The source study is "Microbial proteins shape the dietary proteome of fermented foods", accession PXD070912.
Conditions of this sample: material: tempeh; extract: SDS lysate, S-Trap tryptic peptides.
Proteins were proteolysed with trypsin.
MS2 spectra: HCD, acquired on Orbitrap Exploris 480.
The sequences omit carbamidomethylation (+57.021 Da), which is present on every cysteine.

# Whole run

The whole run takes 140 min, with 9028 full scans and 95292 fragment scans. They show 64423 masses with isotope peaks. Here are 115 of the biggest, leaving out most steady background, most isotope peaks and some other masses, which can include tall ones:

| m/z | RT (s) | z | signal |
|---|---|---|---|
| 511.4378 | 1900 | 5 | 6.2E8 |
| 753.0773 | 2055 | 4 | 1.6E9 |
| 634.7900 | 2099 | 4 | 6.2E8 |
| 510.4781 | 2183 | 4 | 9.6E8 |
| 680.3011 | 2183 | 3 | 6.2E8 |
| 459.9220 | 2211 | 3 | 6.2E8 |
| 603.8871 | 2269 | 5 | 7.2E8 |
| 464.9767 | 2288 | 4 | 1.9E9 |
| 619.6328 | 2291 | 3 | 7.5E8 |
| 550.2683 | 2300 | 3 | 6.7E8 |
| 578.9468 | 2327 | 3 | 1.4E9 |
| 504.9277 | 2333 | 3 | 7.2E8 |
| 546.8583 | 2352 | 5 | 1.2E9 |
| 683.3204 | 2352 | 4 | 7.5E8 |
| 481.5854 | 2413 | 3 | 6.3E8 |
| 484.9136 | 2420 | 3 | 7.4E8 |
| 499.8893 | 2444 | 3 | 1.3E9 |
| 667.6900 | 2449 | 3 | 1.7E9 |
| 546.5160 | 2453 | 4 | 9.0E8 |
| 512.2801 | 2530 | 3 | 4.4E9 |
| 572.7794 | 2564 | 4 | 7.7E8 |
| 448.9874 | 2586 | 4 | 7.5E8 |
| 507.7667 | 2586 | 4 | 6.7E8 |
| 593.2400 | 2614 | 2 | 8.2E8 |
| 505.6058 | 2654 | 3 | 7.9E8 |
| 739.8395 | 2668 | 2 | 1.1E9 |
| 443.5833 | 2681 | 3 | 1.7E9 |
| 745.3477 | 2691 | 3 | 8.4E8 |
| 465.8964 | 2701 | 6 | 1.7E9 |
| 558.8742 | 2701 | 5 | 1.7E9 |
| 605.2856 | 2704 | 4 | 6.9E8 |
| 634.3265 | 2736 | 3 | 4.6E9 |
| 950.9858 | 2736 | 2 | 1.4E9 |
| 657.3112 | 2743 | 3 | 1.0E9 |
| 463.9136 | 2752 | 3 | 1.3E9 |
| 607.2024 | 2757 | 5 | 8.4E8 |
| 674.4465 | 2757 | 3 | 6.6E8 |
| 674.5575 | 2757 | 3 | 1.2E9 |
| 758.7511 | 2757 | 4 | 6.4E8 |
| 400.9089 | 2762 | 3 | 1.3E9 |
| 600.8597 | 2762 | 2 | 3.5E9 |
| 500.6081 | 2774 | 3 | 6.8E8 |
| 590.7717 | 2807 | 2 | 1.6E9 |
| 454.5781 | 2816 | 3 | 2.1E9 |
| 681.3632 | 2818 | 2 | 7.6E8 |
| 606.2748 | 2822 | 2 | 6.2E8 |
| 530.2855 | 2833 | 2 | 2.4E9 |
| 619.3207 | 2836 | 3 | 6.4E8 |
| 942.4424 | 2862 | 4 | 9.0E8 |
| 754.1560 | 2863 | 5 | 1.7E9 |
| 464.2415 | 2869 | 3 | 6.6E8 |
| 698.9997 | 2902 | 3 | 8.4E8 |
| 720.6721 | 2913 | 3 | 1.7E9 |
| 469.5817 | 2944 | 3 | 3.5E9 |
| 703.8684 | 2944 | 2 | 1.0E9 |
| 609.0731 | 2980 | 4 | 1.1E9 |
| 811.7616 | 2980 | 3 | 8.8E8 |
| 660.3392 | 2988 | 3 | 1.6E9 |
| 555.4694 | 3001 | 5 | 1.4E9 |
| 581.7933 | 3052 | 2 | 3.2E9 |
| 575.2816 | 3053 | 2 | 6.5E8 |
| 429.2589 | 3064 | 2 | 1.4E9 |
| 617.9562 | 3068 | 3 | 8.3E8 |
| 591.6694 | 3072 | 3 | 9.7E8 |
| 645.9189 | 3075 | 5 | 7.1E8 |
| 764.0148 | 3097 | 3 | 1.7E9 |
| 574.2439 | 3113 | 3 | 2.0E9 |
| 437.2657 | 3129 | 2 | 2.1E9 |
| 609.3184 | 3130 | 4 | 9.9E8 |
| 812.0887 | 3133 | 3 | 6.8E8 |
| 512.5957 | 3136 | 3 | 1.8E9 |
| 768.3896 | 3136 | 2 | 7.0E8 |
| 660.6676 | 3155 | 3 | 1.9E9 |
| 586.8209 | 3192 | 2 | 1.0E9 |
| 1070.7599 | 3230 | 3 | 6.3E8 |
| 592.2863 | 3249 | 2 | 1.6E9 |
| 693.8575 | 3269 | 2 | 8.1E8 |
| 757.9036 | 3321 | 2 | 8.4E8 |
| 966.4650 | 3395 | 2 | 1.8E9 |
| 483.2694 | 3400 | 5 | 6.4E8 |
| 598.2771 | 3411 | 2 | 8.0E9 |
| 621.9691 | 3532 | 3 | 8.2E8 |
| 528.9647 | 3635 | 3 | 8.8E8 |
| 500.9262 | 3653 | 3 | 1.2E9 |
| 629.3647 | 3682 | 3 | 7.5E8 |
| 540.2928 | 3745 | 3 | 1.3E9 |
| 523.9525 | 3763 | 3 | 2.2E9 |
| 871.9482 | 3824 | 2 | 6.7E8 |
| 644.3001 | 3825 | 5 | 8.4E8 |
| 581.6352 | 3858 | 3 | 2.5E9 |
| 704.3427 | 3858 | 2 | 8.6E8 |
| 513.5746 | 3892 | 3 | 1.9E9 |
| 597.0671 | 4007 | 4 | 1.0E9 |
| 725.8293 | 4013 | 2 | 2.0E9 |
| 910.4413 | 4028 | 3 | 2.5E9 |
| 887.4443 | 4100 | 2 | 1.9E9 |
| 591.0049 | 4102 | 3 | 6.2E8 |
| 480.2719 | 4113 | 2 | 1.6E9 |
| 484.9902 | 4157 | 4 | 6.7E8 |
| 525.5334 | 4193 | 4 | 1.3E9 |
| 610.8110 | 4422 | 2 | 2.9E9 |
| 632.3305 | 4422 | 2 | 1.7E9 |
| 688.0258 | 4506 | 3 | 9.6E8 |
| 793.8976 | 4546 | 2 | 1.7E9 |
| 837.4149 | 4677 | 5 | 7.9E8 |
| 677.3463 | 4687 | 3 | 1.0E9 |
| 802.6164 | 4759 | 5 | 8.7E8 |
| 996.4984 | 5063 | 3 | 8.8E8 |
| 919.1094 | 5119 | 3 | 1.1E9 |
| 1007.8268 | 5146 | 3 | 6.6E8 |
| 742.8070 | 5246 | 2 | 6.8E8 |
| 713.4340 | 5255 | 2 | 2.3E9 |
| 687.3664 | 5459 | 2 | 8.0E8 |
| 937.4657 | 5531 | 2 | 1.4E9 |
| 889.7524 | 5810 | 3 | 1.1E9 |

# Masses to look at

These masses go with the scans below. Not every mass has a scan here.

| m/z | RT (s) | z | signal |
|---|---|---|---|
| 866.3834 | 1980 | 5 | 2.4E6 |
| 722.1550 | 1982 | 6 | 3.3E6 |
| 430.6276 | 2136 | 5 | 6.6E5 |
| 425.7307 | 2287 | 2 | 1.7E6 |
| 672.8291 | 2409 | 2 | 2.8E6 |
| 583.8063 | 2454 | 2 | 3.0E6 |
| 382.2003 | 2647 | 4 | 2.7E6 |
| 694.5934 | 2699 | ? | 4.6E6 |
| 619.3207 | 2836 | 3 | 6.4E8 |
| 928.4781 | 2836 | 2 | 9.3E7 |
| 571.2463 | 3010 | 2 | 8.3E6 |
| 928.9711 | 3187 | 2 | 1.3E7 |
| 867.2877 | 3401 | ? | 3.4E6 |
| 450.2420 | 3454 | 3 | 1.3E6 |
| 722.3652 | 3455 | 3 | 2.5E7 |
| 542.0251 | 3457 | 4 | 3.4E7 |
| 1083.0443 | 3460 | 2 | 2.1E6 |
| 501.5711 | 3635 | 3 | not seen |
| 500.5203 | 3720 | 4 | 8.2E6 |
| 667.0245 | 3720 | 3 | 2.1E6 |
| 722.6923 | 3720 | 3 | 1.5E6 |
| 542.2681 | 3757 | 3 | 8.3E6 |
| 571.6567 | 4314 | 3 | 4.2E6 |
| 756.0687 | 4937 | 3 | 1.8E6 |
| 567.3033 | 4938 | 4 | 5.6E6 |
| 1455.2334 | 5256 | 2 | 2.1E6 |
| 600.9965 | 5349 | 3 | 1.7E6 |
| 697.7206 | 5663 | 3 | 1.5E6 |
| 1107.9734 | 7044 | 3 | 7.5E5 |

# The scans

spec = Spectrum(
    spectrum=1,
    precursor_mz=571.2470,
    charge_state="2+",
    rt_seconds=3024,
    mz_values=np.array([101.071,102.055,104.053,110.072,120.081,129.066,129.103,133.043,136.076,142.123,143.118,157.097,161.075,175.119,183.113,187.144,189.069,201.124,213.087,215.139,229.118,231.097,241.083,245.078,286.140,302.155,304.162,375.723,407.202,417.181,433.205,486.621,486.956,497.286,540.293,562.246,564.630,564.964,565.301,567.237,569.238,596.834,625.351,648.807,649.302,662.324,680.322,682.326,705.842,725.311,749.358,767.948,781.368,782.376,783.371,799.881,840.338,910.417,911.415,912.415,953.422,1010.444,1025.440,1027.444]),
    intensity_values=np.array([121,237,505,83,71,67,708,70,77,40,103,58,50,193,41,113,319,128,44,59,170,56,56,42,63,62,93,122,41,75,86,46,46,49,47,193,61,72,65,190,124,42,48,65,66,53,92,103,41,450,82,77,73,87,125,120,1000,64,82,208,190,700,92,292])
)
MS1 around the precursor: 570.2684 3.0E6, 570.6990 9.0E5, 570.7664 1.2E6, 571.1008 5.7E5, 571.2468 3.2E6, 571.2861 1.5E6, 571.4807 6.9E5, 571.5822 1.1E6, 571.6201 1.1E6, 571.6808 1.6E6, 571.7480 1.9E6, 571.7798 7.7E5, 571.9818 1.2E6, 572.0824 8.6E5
Candidate: MGIDYEEER
Confidence: 0.99
Also possible: nothing close
Identified fragments:
y6: 840.338
y8: 1010.444
imm(M): 104.053
y5: 725.311
b2: 189.069
imm(E): 102.055
y1: 175.119
y4: 562.246
y7: 953.422
internal ID: 229.118
internal ID-CO: 201.124
y2: 304.162
y3: 433.205
imm(Y): 136.076
b4: 417.181
internal GID: 286.140
b3: 302.155
a2: 161.075

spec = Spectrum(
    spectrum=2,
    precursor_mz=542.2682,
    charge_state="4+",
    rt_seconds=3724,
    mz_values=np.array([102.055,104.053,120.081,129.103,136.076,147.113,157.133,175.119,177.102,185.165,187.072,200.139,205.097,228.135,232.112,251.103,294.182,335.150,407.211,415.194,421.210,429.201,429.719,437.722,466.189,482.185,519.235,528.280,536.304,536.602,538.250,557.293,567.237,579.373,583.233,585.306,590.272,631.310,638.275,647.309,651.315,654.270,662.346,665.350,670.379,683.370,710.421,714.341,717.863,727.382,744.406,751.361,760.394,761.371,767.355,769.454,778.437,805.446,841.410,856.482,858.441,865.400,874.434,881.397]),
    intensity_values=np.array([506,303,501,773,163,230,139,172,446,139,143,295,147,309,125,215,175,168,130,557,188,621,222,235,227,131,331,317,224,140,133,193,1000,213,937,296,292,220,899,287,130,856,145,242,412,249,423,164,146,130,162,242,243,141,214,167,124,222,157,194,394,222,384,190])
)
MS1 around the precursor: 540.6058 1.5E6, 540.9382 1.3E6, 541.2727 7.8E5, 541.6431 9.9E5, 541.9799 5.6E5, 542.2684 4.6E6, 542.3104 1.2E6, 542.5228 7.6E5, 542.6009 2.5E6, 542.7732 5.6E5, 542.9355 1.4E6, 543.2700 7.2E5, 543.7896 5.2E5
Candidate: REEIGEEN[+0.9840]KQSSLEEIFK
Confidence: 0.70
Also possible: REEIGEENKQ[+0.9840]SSLEEIFK, probability 0.25
The site of the modification is ambiguous.
Identified fragments, assuming the first:
y1-H2O: 129.103
b3: 415.194
imm(E): 102.055
imm(F): 120.081
b4: 528.280
b5: 585.306
y5: 665.350
b13 2+: 751.361
y1: 147.113
y4: 536.304
y2: 294.182
b6: 714.341
y12-H2O 2+: 717.863
y11 2+: 662.346
y6: 778.437

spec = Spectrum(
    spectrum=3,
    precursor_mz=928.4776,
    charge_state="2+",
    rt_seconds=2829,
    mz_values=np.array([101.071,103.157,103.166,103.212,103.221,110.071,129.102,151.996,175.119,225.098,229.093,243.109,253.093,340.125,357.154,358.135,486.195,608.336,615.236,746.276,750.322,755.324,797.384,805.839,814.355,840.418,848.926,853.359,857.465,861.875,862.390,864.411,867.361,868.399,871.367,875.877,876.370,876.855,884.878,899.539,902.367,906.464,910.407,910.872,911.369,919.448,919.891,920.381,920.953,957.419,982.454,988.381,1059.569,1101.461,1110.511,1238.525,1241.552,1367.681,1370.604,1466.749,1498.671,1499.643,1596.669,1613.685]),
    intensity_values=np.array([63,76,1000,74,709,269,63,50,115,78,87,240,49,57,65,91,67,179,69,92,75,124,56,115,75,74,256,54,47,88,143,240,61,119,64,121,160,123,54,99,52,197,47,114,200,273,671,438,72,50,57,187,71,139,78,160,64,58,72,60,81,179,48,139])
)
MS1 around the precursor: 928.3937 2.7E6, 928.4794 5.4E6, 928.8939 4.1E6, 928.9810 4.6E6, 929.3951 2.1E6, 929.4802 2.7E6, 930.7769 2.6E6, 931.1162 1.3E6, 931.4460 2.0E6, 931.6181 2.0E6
Candidate: AAPTGNERCPLTVVQSR
Confidence: 0.90
Also possible: nothing close
Identified fragments:
y15-NH3 2+: 848.926
y10 2+: 608.336
y1: 175.119
y8: 899.539
y9: 1059.569
imm(Q): 101.071
b14: 1466.749
b13: 1367.681
b8: 797.384
b9: 957.419
Apparently also in the isolation window: NNQGGFHLNQMEQDHS/2 at m/z 928.39, with b2 229.093, y2 243.109, b3 357.154, y3 358.135, y4 486.195, y5 615.236, y6 746.276, b7 755.324, b9 982.454, y8 988.381, y9 1101.461, b10 1110.511, y10 1238.525, b11 1241.552, y13 1499.643, b14 1613.685

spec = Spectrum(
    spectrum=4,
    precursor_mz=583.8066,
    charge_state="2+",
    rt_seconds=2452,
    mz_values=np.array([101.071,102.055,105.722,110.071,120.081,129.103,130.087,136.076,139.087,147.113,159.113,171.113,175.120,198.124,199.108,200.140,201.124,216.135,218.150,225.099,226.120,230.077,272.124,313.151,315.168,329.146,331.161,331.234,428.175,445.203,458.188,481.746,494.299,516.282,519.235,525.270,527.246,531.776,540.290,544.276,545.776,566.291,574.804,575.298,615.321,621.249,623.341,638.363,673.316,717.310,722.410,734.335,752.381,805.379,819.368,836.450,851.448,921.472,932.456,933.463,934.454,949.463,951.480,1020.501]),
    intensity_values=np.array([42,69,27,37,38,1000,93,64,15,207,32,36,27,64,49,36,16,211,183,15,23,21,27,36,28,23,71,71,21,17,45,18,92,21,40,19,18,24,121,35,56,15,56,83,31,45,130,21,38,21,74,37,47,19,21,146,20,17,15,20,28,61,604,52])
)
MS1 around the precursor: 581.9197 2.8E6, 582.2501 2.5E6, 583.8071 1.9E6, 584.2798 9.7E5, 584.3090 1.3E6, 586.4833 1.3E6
Candidate: SKDNVEYLAK
Confidence: 0.99
Also possible: nothing close
Identified fragments:
y1-H2O: 129.103
y8: 951.480
b2: 216.135
y1: 147.113
y2: 218.150
y7: 836.450
y5: 623.341
y9 2+: 540.290
y1-NH3: 130.087
y4: 494.299
p-NH3 2+: 575.298
y6: 722.410
b3: 331.161
y3: 331.234
imm(E): 102.055
imm(Y): 136.076
b2-H2O: 198.124
b8: 949.463
p-H2O 2+: 574.804
b9: 1020.501
b2-NH3: 199.108
internal DNVE: 458.188
b6: 673.316
b3-H2O: 313.151
y2-H2O: 200.140
b5: 544.276
y8-NH3: 934.454
y9-NH3 2+: 531.776
internal DNV: 329.146
internal DN: 230.077
b4-NH3: 428.175
a5: 516.282
y8-H2O: 933.463
b5-NH3: 527.246
b4: 445.203
a8: 921.472
y2-NH3: 201.124

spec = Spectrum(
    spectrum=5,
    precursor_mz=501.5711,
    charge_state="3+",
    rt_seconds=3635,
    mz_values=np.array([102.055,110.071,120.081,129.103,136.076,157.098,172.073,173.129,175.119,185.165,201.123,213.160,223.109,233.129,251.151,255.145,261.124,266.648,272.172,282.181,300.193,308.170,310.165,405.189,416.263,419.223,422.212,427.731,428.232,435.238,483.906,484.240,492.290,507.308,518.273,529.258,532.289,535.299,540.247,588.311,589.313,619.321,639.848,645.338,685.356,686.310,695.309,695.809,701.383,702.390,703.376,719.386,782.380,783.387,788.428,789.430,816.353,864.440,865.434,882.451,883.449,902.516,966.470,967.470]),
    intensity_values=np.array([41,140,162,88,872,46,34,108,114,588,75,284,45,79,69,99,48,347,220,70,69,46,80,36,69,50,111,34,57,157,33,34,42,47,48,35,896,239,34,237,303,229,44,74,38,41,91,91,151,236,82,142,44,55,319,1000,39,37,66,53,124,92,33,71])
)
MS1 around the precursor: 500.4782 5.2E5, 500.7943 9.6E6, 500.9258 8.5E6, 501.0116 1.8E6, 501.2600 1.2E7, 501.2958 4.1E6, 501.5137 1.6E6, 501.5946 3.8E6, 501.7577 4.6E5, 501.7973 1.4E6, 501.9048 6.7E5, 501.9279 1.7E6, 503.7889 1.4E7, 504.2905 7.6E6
Candidate: LGSWDKFEDSYR
Confidence: 0.90
Also possible: nothing close
Identified fragments:
imm(Y): 136.076
imm(F): 120.081
y1: 175.119
y11 2+ M+1: 695.809
y11 2+: 695.309
imm(E): 102.055
y11-H2O 2+: 686.310
y6: 816.353
y4: 540.247
Apparently also in the isolation window: NGLHLPSYSPYPR/3 at m/z 500.93, with b2 172.073, y2 272.172, b4 422.212, y3 435.238, y4 532.289, b5 535.299, y5 619.321, b7 719.386, y6 782.380, b8 882.451, y8 966.470

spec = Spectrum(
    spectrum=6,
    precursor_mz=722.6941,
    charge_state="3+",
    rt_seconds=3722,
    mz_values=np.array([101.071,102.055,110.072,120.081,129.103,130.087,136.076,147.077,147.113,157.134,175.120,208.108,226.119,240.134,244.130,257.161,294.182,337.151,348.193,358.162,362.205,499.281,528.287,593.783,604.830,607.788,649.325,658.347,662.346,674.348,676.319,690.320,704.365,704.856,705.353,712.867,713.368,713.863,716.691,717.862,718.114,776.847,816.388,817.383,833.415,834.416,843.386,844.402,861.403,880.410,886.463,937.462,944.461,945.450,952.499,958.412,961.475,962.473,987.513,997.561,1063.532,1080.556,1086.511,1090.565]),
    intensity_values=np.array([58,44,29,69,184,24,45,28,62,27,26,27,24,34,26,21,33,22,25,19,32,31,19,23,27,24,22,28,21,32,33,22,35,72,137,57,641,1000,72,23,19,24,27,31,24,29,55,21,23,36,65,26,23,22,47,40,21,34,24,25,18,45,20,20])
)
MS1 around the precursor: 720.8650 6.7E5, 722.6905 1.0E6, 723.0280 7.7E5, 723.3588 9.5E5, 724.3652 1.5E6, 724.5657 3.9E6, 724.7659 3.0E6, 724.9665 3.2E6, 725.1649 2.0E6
Candidate: REEIGEEN[+0.9840]KQSSLEEIFK
Confidence: 0.90
Also possible: nothing close
Identified fragments:
y1-H2O: 129.103
p-H2O 3+: 716.691
imm(F): 120.081
y1: 147.113
imm(Q): 101.071
b7: 843.386
y8: 952.499
y9: 1080.556
imm(E): 102.055
b8: 958.412
b15 2+: 880.410
y2: 294.182
y10 2+: 604.830
b10 2+: 607.788
y1-NH3: 130.087
y12-H2O 2+: 717.862
y11 2+: 662.346
b9: 1086.511
y9-NH3: 1063.532

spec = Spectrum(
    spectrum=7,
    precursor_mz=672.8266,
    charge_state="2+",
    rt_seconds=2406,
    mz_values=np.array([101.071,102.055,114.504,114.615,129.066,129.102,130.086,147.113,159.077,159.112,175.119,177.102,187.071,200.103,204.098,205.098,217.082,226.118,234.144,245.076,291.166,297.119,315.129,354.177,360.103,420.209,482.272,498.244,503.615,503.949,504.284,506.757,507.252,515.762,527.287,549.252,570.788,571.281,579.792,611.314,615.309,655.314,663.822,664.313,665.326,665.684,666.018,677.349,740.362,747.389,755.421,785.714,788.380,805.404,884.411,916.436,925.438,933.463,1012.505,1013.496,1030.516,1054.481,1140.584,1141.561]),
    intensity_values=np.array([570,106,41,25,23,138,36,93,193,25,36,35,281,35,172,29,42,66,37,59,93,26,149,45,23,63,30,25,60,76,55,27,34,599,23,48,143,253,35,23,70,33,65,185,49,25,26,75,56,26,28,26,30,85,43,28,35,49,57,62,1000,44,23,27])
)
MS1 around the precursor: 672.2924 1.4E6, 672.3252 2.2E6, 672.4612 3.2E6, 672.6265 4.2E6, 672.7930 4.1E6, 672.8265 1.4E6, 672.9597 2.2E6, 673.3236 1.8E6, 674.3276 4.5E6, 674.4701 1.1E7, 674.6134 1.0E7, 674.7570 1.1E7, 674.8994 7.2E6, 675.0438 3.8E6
Candidate: DAQPQQKEEGSK
Confidence: 0.99
Also possible: nothing close
Identified fragments:
y9: 1030.516
y9 2+: 515.762
imm(Q): 101.071
b2: 187.071
y10-NH3 2+: 571.281
a2: 159.077
p-NH3 2+: 664.313
b3: 315.129
y10-H2O 2+: 570.788
y1-H2O: 129.102
imm(E): 102.055
y1: 147.113
y3: 291.166
y7: 805.404
y6: 677.349
y11 2+: 615.309
internal QP: 226.118
p-H2O 2+: 663.822
y4: 420.209
y9-NH3: 1013.496
y9-H2O: 1012.505
internal PQQKEE: 740.362
y8: 933.463
y5: 549.252
internal QPQ: 354.177
b9: 1054.481
y2: 234.144
y1-NH3: 130.086
internal AQ: 200.103
b8: 925.438
y10 2+: 579.792
y9-NH3 2+: 507.252
y7-NH3: 788.380
internal PQQK: 482.272
y8-NH3: 916.436
y9-H2O 2+: 506.757
b3-H2O: 297.119
internal PQQKE: 611.314

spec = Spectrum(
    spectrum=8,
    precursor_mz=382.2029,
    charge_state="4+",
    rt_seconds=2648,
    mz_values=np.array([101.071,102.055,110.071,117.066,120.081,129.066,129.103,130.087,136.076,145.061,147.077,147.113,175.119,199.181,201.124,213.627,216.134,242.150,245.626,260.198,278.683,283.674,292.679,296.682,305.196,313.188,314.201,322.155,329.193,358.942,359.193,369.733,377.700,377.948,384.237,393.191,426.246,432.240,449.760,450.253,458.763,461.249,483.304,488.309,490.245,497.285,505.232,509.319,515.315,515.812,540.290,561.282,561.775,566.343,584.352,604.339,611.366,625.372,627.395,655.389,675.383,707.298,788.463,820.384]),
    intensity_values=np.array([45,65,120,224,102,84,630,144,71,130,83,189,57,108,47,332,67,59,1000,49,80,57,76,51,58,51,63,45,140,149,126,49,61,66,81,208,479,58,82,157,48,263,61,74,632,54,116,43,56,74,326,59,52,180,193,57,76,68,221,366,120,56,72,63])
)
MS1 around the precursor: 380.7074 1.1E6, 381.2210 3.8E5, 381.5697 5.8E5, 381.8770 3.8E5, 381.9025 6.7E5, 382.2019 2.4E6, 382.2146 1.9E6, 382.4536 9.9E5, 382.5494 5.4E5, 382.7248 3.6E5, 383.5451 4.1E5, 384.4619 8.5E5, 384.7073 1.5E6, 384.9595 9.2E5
Candidate: GSSSKPDELHDIIK
Confidence: 0.99
Also possible: nothing close
Identified fragments:
y1-H2O: 129.103
y9 2+: 540.290
y12 3+: 461.249
a2: 117.066
y1: 147.113
y1-NH3: 130.087
b2: 145.061
imm(H): 110.071
y4: 488.309
y5: 625.372
p-NH3 4+: 377.948
imm(E): 102.055
p-H2O 4+: 377.700
y11 3+: 432.240
y10 2+: 604.339
internal PDELHD: 707.298
y5 2+: 313.188
y2: 260.198
y6 2+: 369.733
Apparently also in the isolation window: GGLRVTAPAM[+15.9949]R/3 at m/z 382.21, with y1 175.119, y2 322.155, b4 384.237, y3 393.191, b5 483.304, y4 490.245, y5 561.282, b6 584.352, b7 655.389

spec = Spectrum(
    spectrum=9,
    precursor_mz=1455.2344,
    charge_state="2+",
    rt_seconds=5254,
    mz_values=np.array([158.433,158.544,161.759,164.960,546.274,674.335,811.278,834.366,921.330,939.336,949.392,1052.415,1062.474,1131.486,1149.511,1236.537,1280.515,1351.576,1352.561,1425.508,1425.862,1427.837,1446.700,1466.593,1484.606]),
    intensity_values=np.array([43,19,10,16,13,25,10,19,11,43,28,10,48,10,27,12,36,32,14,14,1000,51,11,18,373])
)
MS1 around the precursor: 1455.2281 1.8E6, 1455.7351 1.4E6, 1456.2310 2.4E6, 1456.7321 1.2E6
Candidate: unidentified

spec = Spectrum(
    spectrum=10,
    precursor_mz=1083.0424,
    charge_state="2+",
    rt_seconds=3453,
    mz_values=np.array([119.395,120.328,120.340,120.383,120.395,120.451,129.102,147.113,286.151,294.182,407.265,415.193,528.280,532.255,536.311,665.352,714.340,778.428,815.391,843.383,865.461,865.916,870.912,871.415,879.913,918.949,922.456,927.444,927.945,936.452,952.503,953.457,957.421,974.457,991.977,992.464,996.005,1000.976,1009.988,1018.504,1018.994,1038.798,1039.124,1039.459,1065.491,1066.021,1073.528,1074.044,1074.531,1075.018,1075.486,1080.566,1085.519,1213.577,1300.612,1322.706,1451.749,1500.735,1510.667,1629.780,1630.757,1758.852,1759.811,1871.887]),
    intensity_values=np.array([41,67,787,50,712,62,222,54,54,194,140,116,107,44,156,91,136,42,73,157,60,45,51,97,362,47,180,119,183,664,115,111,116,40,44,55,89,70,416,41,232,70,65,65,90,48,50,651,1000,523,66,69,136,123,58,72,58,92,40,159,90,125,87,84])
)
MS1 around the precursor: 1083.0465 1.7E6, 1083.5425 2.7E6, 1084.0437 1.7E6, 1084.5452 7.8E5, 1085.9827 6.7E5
Compared with scan 6, the neutral mass is about 0.99 Da lighter. Recurring here: that scan's b7, y1, y2, y8 and y9. Shifted by that mass, divided by the ion's charge: that scan's b8 to 957.421, b9 to 1085.519, b15 2+ to 879.913.
Candidate: REEIGEENKQSSLEEIFK
Confidence: 0.99
Also possible: nothing close
Identified fragments:
p-NH3 2+: 1074.531
b16 2+: 936.452
p-H2O 2+: 1074.044
b17 2+: 1009.988
b15 2+: 879.913
y1-H2O: 129.102
y2: 294.182
b16-NH3 2+: 927.945
b14: 1629.780
b7: 843.383
y4: 536.311
y3: 407.265
b6: 714.340
b9: 1085.519
b10: 1213.577
b16-H2O 2+: 927.444
b8: 957.421
b3: 415.193
y8: 952.503
b4: 528.280
b15-NH3 2+: 871.415
b13: 1500.735
y5: 665.352
b16: 1871.887
b14 2+: 815.391
y11: 1322.706
b17-H2O 2+: 1000.976
y9: 1080.566
y7: 865.461
y12: 1451.749
b11: 1300.612
y1: 147.113
b2: 286.151
b15-H2O 2+: 870.912
y6: 778.428

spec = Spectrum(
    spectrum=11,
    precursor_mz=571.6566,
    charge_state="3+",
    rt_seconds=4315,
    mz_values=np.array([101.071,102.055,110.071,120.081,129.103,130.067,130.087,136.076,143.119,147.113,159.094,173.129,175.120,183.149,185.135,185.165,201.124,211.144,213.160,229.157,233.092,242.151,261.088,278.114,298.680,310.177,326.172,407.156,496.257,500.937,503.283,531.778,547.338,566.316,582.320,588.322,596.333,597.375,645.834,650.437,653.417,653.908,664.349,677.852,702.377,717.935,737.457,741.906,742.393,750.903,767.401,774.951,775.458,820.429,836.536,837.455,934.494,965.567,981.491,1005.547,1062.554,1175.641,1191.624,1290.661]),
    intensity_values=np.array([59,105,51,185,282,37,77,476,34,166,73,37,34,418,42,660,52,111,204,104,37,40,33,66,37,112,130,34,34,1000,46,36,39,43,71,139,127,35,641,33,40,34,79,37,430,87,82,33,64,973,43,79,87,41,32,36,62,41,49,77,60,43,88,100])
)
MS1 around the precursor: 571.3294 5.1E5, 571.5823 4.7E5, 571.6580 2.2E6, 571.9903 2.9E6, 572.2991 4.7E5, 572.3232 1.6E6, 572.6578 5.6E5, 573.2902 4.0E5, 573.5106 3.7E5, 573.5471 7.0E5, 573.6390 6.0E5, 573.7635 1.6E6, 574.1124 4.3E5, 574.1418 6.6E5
Candidate: LVPIDLQNRPAWYK
Confidence: 0.99
Also possible: nothing close
Identified fragments:
y12 3+: 500.937
y12 2+: 750.903
a2: 185.165
y10 2+: 645.834
imm(Y): 136.076
y11 2+: 702.377
internal PI-CO: 183.149
y1-H2O: 129.103
b2: 213.160
y1: 147.113
y9 2+: 588.322
internal PID: 326.172
y2: 310.177
internal PI: 211.144
y10: 1290.661
y5: 664.349
y1-NH3: 130.087
imm(W): 159.094
y12-NH3 2+: 742.393
y7: 934.494
y8: 1062.554
imm(Q): 101.071
y9: 1175.641
internal LQ: 242.151
y8 2+: 531.778
y3: 496.257

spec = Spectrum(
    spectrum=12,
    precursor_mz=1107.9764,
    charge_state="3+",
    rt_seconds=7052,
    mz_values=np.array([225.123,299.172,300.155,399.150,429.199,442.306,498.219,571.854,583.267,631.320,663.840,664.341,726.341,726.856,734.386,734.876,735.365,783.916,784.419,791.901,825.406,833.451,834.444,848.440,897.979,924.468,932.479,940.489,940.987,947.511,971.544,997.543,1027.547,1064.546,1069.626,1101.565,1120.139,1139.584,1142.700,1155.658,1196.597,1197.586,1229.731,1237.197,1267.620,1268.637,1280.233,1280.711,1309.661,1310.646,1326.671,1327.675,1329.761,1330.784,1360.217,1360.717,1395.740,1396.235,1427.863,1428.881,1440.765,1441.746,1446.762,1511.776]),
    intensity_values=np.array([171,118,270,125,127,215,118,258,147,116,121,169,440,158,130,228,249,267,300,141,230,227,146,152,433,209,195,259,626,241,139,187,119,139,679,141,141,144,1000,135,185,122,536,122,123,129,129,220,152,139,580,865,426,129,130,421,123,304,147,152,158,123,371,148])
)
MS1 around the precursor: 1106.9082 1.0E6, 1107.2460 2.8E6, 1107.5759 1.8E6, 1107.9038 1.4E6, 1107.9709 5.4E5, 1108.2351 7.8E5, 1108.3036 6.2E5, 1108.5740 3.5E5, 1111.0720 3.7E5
Candidate: IVTTLNEAKVPGEDVVEVVVSPPFVFLPVVK via the M+1 peak
Confidence: 0.90
Also possible: nothing close
Identified fragments:
y10: 1142.700
b10: 1069.626
y11: 1229.731
b17 2+: 897.979
b15 2+ M+1: 784.419
b15 2+: 783.916
y10 2+: 571.854
b18 2+: 947.511
b16 2+: 833.451
y4: 442.306
y13: 1427.863
b14 2+: 734.386
internal PGED: 399.150
internal PGEDV: 498.219

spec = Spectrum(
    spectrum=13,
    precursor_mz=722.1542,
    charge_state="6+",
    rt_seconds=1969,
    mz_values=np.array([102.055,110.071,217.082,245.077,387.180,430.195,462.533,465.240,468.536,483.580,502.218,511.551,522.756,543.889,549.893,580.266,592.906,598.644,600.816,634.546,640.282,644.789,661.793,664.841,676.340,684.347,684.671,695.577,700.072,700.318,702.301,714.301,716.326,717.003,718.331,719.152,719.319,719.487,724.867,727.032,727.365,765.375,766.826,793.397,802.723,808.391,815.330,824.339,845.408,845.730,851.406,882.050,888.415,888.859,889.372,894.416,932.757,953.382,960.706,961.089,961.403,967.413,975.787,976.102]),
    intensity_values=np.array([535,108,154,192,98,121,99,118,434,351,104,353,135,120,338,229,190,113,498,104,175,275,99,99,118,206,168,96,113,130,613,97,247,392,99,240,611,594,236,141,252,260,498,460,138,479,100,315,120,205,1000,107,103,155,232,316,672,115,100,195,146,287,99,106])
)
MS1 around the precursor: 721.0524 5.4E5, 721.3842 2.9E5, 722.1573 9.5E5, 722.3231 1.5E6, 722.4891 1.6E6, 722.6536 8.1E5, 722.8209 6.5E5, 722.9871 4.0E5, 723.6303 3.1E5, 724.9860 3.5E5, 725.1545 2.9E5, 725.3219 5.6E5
Candidate: RPSHGKHEDDEDEDEEEDQPRPDHPPQRPSRPEQQE
Confidence: 0.90
Also possible: nothing close
Identified fragments:
y21 3+: 851.406
y23 3+: 932.757
b12 2+: 702.301
p-NH3 6+: 719.319
p-NH3 6+ M+1: 719.487
imm(E): 102.055
b13 2+: 766.826
y20 3+: 808.391
y13 2+: 793.397
b12 3+: 468.536
b13 3+: 511.551
y12 3+: 483.580
b14 3+: 549.893
y22 3+: 894.416
b14 2+: 824.339
b11 2+: 644.789
y19 3+: 765.375
y18 3+ M+1: 727.365
p-H2O 6+: 719.152
y12 2+: 724.867
b10 2+: 580.266
y17 3+: 684.347
internal ED: 245.077
b15 3+: 592.906
b15 2+: 888.859
internal ED-CO: 217.082
y18 3+: 727.032
b9 2+: 522.756
b11 3+: 430.195
y11 2+: 676.340
b8 2+: 465.240
b16 2+: 953.382
imm(H): 110.071
b14-H2O 2+: 815.330
b10 3+: 387.180

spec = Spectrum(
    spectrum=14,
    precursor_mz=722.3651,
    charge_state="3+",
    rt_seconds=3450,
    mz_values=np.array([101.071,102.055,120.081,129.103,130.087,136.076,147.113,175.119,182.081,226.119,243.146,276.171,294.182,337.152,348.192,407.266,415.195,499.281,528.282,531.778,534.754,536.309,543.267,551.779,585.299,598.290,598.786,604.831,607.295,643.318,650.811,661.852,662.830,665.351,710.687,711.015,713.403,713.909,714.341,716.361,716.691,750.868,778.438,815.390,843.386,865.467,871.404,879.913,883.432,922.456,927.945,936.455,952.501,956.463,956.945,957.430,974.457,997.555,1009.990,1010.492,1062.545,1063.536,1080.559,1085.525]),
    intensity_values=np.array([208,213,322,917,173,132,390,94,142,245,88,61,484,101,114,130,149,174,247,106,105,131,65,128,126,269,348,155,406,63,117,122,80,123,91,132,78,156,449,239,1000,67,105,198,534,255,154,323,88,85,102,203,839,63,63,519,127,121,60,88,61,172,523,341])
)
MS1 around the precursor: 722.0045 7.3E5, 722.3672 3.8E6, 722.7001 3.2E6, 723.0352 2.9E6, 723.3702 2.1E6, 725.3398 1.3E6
The same neutral mass as scan 10, at another charge and at about the same time. Recurring here: scan 10's y2, y3, y4, y5, y6, y7, y8 and y9.
Candidate: REEIGEENKQSSLEEIFK
Confidence: 0.99
Also possible: nothing close
Identified fragments:
p-NH3 3+: 716.691
y1-H2O: 129.103
y8: 952.501
b7: 843.386
y9: 1080.559
b8: 957.430
y2: 294.182
b6: 714.341
b10 2+: 607.295
y1: 147.113
b10-NH3 2+: 598.786
b9: 1085.525
b15 2+: 879.913
imm(F): 120.081
b10-H2O 2+: 598.290
y7: 865.467
b4: 528.282
p-H2O 3+: 716.361
imm(E): 102.055
imm(Q): 101.071
b16 2+: 936.455
b14 2+: 815.390
y1-NH3: 130.087
y9-NH3: 1063.536
y10 2+: 604.831
b15-NH3 2+: 871.404
b3: 415.195
y4: 536.309
y3: 407.266
b5: 585.299
y5: 665.351
y11 2+: 661.852
b11 2+: 650.811
y9-H2O 2+: 531.778
b9-NH3 2+: 534.754
y6: 778.438
b16-NH3 2+: 927.945
b17 2+ M+1: 1010.492
internal NK: 243.146
b13 2+: 750.868
b9 2+: 543.267
y2-H2O: 276.171
y9-H2O: 1062.545
b17 2+: 1009.990

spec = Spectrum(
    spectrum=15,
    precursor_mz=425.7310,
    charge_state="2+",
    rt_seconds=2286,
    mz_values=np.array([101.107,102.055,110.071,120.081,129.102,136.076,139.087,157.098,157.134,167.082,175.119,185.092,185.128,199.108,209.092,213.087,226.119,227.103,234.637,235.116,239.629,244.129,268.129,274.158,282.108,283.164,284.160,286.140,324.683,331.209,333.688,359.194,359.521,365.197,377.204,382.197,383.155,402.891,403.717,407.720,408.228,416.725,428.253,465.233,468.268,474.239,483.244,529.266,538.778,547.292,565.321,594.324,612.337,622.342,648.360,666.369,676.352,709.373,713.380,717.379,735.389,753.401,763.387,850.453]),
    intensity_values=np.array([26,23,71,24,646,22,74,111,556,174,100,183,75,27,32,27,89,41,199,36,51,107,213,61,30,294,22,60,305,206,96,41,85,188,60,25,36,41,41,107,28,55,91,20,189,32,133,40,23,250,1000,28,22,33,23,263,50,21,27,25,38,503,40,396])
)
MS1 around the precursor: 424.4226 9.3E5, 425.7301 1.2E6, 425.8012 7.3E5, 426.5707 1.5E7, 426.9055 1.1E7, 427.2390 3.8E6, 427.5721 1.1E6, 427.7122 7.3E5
Candidate: PSTPHGVR
Confidence: 0.99
Also possible: nothing close
Identified fragments:
y5: 565.321
y7: 753.401
p: 850.453
y6-H2O 2+: 324.683
y5 2+: 283.164
y6: 666.369
b3-H2O: 268.129
y3: 331.209
y4 2+: 234.637
y4: 468.268
b2: 185.092
b2-H2O: 167.082
a2: 157.098
y1: 175.119
y6 2+: 333.688
imm(H): 110.071
b3: 286.140
y7 2+: 377.204
p-H2O 2+: 416.725
y7-H2O: 735.389
internal TP: 199.108
y6-H2O: 648.360

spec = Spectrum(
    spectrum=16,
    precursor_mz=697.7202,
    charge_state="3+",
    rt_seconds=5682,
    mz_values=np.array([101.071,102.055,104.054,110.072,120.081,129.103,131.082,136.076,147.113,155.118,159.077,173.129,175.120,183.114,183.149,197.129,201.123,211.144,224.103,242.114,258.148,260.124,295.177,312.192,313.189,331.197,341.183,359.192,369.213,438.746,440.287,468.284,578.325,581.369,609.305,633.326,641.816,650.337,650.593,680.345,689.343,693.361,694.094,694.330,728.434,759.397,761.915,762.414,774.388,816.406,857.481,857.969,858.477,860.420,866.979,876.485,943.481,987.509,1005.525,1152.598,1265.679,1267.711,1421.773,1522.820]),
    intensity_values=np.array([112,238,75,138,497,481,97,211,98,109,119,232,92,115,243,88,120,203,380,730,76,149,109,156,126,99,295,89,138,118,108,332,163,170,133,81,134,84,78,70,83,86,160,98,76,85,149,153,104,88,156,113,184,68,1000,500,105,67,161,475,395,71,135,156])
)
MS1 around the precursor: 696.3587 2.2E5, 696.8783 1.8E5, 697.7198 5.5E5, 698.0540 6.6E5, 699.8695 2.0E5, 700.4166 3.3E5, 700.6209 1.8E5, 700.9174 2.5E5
Candidate: ASTVPLTGVIFEPFEEVKK
Confidence: 0.99
Also possible: nothing close
Identified fragments:
y15 2+: 866.979
b3-H2O: 242.114
y7: 876.485
imm(F): 120.081
y1-H2O: 129.103
y9: 1152.598
y10: 1265.679
internal PLTGV: 468.284
b4-H2O: 341.183
internal PL-CO: 183.149
imm(E): 102.055
internal TV-CO: 173.129
internal PL: 211.144
y7-H2O: 858.477
internal PLTGVI: 581.369
y8: 1005.525
y13: 1522.820
internal PLT: 312.192
y13 2+ M+1: 762.414
y13 2+: 761.915
b3: 260.124
internal PLTG: 369.213
y12: 1421.773
internal TV: 201.123
b2: 159.077
y7 2+: 438.746
internal TV-H2O: 183.114
y15-H2O 2+: 857.969
a4: 331.197
y1: 147.113
a2: 131.082
b4: 359.192
internal VP: 197.129
internal TGV: 258.148
y8-H2O: 987.509

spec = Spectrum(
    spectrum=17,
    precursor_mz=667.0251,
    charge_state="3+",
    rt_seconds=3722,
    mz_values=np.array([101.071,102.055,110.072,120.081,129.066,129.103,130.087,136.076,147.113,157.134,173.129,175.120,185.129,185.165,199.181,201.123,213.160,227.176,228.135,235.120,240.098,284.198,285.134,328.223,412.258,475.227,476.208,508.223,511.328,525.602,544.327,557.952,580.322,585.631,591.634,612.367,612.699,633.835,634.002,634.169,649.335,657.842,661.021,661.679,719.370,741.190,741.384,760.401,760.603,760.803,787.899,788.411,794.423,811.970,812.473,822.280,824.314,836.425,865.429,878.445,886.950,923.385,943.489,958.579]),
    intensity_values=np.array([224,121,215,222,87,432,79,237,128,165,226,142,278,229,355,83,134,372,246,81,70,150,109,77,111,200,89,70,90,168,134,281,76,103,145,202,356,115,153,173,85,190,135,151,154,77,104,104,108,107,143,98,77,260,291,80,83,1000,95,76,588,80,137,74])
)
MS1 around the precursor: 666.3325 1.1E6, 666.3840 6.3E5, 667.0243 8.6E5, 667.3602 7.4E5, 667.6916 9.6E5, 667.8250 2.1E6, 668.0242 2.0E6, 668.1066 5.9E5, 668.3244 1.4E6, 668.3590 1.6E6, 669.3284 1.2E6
Candidate: LLTPHYRDTMNINALAR
Confidence: 0.90
Also possible: nothing close
Identified fragments:
y14 2+: 836.425
y15 2+: 886.950
b2: 227.176
a2: 199.181
y14 3+: 557.952
imm(Y): 136.076
imm(H): 110.072
y12 2+: 719.370
y15 3+: 591.634
y13 2+: 787.899
y1: 175.120
y16 2+: 943.489
p-H2O 3+: 661.021
y5: 544.327
internal INAL: 412.258
b3: 328.223

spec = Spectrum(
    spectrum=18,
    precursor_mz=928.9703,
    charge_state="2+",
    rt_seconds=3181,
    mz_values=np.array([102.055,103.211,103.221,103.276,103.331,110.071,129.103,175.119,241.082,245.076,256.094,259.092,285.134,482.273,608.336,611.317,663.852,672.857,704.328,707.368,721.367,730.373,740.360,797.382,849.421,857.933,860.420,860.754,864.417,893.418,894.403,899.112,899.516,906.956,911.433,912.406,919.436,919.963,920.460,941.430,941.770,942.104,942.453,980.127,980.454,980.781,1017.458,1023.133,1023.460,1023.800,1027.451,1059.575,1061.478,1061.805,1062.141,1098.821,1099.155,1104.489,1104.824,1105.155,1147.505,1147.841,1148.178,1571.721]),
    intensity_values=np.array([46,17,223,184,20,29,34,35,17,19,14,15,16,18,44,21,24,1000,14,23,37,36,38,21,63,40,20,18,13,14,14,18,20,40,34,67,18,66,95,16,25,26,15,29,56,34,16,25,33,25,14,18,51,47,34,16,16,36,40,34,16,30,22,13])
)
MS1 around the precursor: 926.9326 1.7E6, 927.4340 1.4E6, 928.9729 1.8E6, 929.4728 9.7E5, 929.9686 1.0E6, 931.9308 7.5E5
Candidate: AAPTGN[+0.9840]ERCPLTVVQSR
Confidence: 0.80
Also possible: another sequence or form, probability 0.20
Identified fragments:
y11 2+: 672.857
p-NH3 2+: 920.460
p-H2O 2+: 919.963
y15-NH3 2+: 849.421
imm(E): 102.055
y10 2+: 608.336
y15 2+: 857.933
y12-H2O 2+: 721.367
y12 2+: 730.373
y1: 175.119
y11-H2O 2+: 663.852
internal N[+0.9840]E: 245.076

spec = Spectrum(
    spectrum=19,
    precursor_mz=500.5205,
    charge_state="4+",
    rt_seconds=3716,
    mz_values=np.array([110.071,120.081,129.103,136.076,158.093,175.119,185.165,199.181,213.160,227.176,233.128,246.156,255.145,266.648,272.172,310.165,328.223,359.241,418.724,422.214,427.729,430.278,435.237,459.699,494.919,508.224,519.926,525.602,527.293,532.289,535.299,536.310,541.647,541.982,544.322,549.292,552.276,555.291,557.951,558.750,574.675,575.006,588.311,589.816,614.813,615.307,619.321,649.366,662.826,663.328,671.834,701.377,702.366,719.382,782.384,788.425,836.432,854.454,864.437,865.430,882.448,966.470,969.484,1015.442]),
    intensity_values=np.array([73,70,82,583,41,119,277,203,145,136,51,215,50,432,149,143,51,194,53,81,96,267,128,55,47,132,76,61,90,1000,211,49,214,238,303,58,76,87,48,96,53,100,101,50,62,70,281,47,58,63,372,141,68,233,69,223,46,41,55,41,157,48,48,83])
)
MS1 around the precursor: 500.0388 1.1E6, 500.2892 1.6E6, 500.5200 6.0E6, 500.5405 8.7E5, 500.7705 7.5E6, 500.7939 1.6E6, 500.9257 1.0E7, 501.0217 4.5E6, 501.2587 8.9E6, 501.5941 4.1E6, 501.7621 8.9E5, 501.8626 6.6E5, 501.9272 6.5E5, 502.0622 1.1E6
Same neutral mass as scan 17, at another charge and at about the same time. Recurring here: scan 17's b2, b3, y1, y5, y14 2+ and y14 3+.
Candidate: LLTPHYRDTMNINALAR
Confidence: 0.99
Also possible: nothing close
Identified fragments:
imm(Y): 136.076
b11 2+: 671.834
y5: 544.322
y4: 430.278
y2: 246.156
a2: 199.181
y3: 359.241
b2: 227.176
y1: 175.119
y5-NH3: 527.293
imm(H): 110.071
b11-H2O 2+ M+1: 663.328
b10 2+: 614.813
y13 3+: 525.602
b11-H2O 2+: 662.826
b9 2+: 549.292
b3: 328.223
y14 3+: 557.951
y14 2+: 836.432
y1-NH3: 158.093
Apparently also in the isolation window: NGLHLPSYSPYPR/3 at m/z 500.93, with y2 272.172, b4 422.214, y3 435.237, y4 532.289, b5 535.299, y5 619.321, b7 719.382, y6 782.384, b8 882.448, y8 966.470, b9 969.484

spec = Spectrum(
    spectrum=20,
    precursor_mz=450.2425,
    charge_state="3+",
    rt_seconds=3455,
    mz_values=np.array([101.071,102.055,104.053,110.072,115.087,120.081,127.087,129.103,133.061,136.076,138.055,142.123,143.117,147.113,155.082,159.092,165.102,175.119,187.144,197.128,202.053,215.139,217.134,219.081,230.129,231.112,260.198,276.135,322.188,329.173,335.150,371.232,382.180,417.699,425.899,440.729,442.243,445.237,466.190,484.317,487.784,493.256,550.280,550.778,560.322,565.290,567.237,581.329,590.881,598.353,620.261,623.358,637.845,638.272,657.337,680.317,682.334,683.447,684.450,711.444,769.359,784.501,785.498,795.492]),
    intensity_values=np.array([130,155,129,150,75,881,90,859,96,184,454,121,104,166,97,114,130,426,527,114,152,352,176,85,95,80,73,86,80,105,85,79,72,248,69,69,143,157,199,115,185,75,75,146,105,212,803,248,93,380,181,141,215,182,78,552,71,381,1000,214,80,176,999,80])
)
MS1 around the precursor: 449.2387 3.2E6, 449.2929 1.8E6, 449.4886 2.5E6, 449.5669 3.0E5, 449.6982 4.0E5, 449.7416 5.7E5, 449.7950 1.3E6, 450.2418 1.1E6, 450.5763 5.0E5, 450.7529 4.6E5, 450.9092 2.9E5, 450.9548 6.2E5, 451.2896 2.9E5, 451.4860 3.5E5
Candidate: KELINLATMCR
Confidence: 0.99
Also possible: nothing close
Identified fragments:
y4: 567.237
y1: 175.119
a6: 683.447
b5: 598.353
b5-NH3: 581.329
b6: 711.444
y3: 466.190
y5: 638.272
y5-H2O: 620.261
imm(E): 102.055
imm(M): 104.053
b4: 484.317
y2: 335.150
b3: 371.232

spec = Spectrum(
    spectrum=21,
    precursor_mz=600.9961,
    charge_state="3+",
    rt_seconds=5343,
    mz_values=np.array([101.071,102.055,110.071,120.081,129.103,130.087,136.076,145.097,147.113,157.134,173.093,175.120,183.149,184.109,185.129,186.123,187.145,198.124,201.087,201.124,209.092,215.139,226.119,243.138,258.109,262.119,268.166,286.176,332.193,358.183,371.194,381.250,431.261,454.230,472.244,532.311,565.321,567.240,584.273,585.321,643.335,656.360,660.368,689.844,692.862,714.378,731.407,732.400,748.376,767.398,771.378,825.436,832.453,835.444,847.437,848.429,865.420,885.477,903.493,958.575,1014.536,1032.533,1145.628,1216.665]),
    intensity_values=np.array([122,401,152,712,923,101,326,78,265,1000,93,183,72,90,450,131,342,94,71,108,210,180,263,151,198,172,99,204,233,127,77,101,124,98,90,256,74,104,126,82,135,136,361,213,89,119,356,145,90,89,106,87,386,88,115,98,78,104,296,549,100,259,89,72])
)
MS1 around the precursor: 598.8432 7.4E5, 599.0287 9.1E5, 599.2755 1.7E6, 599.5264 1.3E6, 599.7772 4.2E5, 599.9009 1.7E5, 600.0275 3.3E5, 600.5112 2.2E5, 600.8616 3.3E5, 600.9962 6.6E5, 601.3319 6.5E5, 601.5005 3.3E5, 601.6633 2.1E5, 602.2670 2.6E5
Candidate: AITIGEALEATAQTVGQK
Confidence: 0.99
Also possible: nothing close
Identified fragments:
a2: 157.134
y1-H2O: 129.103
b2: 185.129
imm(E): 102.055
y8: 832.453
y6: 660.368
y7: 731.407
internal IT-CO: 187.145
y9: 903.493
y1: 147.113
y10: 1032.533
y5: 532.311
y3: 332.193
b3: 286.176
internal GEA: 258.109
internal IT: 215.139
b7: 656.360
y6-NH3: 643.335
y4: 431.261
imm(Q): 101.071
y7-NH3: 714.378
internal TV: 201.124
y9-H2O: 885.477
y1-NH3: 130.087
b4-H2O: 381.250
b3-H2O: 268.166
internal AT: 173.093
y14-H2O 2+: 692.862
y11: 1145.628
b6: 585.321
internal AT-CO: 145.097
internal IGEA: 371.194
y12: 1216.665
internal EA: 201.087

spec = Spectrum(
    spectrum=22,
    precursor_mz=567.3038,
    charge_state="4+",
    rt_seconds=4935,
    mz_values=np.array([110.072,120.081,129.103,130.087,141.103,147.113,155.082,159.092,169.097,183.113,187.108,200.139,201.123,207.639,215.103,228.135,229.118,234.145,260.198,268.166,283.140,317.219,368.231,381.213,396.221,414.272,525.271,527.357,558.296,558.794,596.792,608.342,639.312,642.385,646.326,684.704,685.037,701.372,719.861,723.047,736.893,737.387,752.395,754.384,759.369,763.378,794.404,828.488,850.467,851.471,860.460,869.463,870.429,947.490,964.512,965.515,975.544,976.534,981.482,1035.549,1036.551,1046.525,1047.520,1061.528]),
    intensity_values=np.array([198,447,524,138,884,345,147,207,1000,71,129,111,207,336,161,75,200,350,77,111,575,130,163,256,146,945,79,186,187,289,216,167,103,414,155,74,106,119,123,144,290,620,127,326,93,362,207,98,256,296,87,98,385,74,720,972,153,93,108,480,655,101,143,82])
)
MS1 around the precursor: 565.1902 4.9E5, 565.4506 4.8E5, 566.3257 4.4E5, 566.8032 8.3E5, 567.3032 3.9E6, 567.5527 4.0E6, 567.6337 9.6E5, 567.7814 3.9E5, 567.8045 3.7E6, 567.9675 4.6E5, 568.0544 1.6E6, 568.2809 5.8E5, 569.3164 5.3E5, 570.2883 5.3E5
Candidate: VDWKETPQAHVFSVDLPGLK
Confidence: 0.99
Also possible: nothing close
Identified fragments:
y4: 414.272
y1-H2O: 129.103
imm(F): 120.081
y6: 642.385
b15 2+: 870.429
b13 2+: 763.378
y1: 147.113
y4 2+: 207.639
b10 2+: 596.792
imm(W): 159.092
imm(H): 110.072
y5: 527.357
b2: 215.103
b11 2+: 646.326
y19 3+: 723.047
y1-NH3: 130.087
y3: 317.219
a2: 187.108
b12 2+: 719.861
internal LPG: 268.166
y18 3+ M+1: 685.037
y8: 828.488
y16 2+: 869.463
b6: 759.369
y16-H2O 2+: 860.460
y2: 260.198
y18 3+: 684.704

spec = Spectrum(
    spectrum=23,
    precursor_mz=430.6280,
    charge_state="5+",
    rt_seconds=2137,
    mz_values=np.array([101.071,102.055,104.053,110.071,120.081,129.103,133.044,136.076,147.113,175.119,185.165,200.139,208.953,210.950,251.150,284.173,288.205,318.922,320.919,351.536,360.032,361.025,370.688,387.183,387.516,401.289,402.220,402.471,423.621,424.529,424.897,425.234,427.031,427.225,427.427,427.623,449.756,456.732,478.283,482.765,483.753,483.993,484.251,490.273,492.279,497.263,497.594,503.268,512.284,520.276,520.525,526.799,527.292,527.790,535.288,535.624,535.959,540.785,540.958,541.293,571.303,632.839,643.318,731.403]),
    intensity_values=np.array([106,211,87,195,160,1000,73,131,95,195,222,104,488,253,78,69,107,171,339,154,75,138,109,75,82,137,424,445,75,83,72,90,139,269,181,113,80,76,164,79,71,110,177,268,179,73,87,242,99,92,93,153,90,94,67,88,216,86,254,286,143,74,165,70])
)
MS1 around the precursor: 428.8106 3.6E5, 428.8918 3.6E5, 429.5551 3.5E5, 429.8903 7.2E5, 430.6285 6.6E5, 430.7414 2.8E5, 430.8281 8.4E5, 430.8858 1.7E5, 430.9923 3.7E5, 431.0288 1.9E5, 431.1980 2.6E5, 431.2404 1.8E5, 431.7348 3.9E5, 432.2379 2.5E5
Candidate: AKQYAKEYDHQEKELIR
Confidence: 0.90
Also possible: nothing close
Identified fragments:
p-NH3 5+: 427.225
imm(E): 102.055
imm(H): 110.071
y1: 175.119
p-NH3 5+ M+1: 427.427
y8 3+: 351.536
y8 2+: 526.799
p-H2O 5+: 427.031
y3: 401.289
imm(Y): 136.076
y2: 288.205
imm(Q): 101.071
b2: 200.139
y7-NH3 2+: 449.756

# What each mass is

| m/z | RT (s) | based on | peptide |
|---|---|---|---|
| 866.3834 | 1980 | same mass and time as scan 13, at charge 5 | RPSHGKHEDDEDEDEEEDQPRPDHPPQRPSRPEQQE |
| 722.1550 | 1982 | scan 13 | RPSHGKHEDDEDEDEEEDQPRPDHPPQRPSRPEQQE |
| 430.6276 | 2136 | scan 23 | AKQYAKEYDHQEKELIR |
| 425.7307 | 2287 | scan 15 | PSTPHGVR |
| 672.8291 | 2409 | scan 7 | DAQPQQKEEGSK |
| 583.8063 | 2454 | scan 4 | SKDNVEYLAK |
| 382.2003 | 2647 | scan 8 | GSSSKPDELHDIIK |
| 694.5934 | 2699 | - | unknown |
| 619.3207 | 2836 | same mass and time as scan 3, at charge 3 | AAPTGNERCPLTVVQSR |
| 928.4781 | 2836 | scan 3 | AAPTGNERCPLTVVQSR |
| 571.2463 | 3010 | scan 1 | MGIDYEEER |
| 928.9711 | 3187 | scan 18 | AAPTGN[+0.9840]ERCPLTVVQSR (uncertain) |
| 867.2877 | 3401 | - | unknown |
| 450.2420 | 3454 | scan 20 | KELINLATMCR |
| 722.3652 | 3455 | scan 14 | REEIGEENKQSSLEEIFK |
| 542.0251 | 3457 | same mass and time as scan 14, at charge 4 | REEIGEENKQSSLEEIFK |
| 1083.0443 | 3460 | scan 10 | REEIGEENKQSSLEEIFK |
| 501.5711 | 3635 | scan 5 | LGSWDKFEDSYR |
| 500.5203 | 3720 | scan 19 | LLTPHYRDTMNINALAR |
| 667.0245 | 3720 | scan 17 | LLTPHYRDTMNINALAR |
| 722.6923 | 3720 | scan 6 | REEIGEEN[+0.9840]KQSSLEEIFK |
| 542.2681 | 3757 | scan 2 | REEIGEEN[+0.9840]KQSSLEEIFK (site uncertain) |
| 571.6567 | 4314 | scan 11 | LVPIDLQNRPAWYK |
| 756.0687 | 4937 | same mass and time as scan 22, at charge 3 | VDWKETPQAHVFSVDLPGLK |
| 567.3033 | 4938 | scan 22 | VDWKETPQAHVFSVDLPGLK |
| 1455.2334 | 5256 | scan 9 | unknown |
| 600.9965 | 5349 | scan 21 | AITIGEALEATAQTVGQK |
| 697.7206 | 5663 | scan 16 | ASTVPLTGVIFEPFEEVKK |
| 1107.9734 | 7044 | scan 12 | IVTTLNEAKVPGEDVVEVVVSPPFVFLPVVK via the M+1 peak |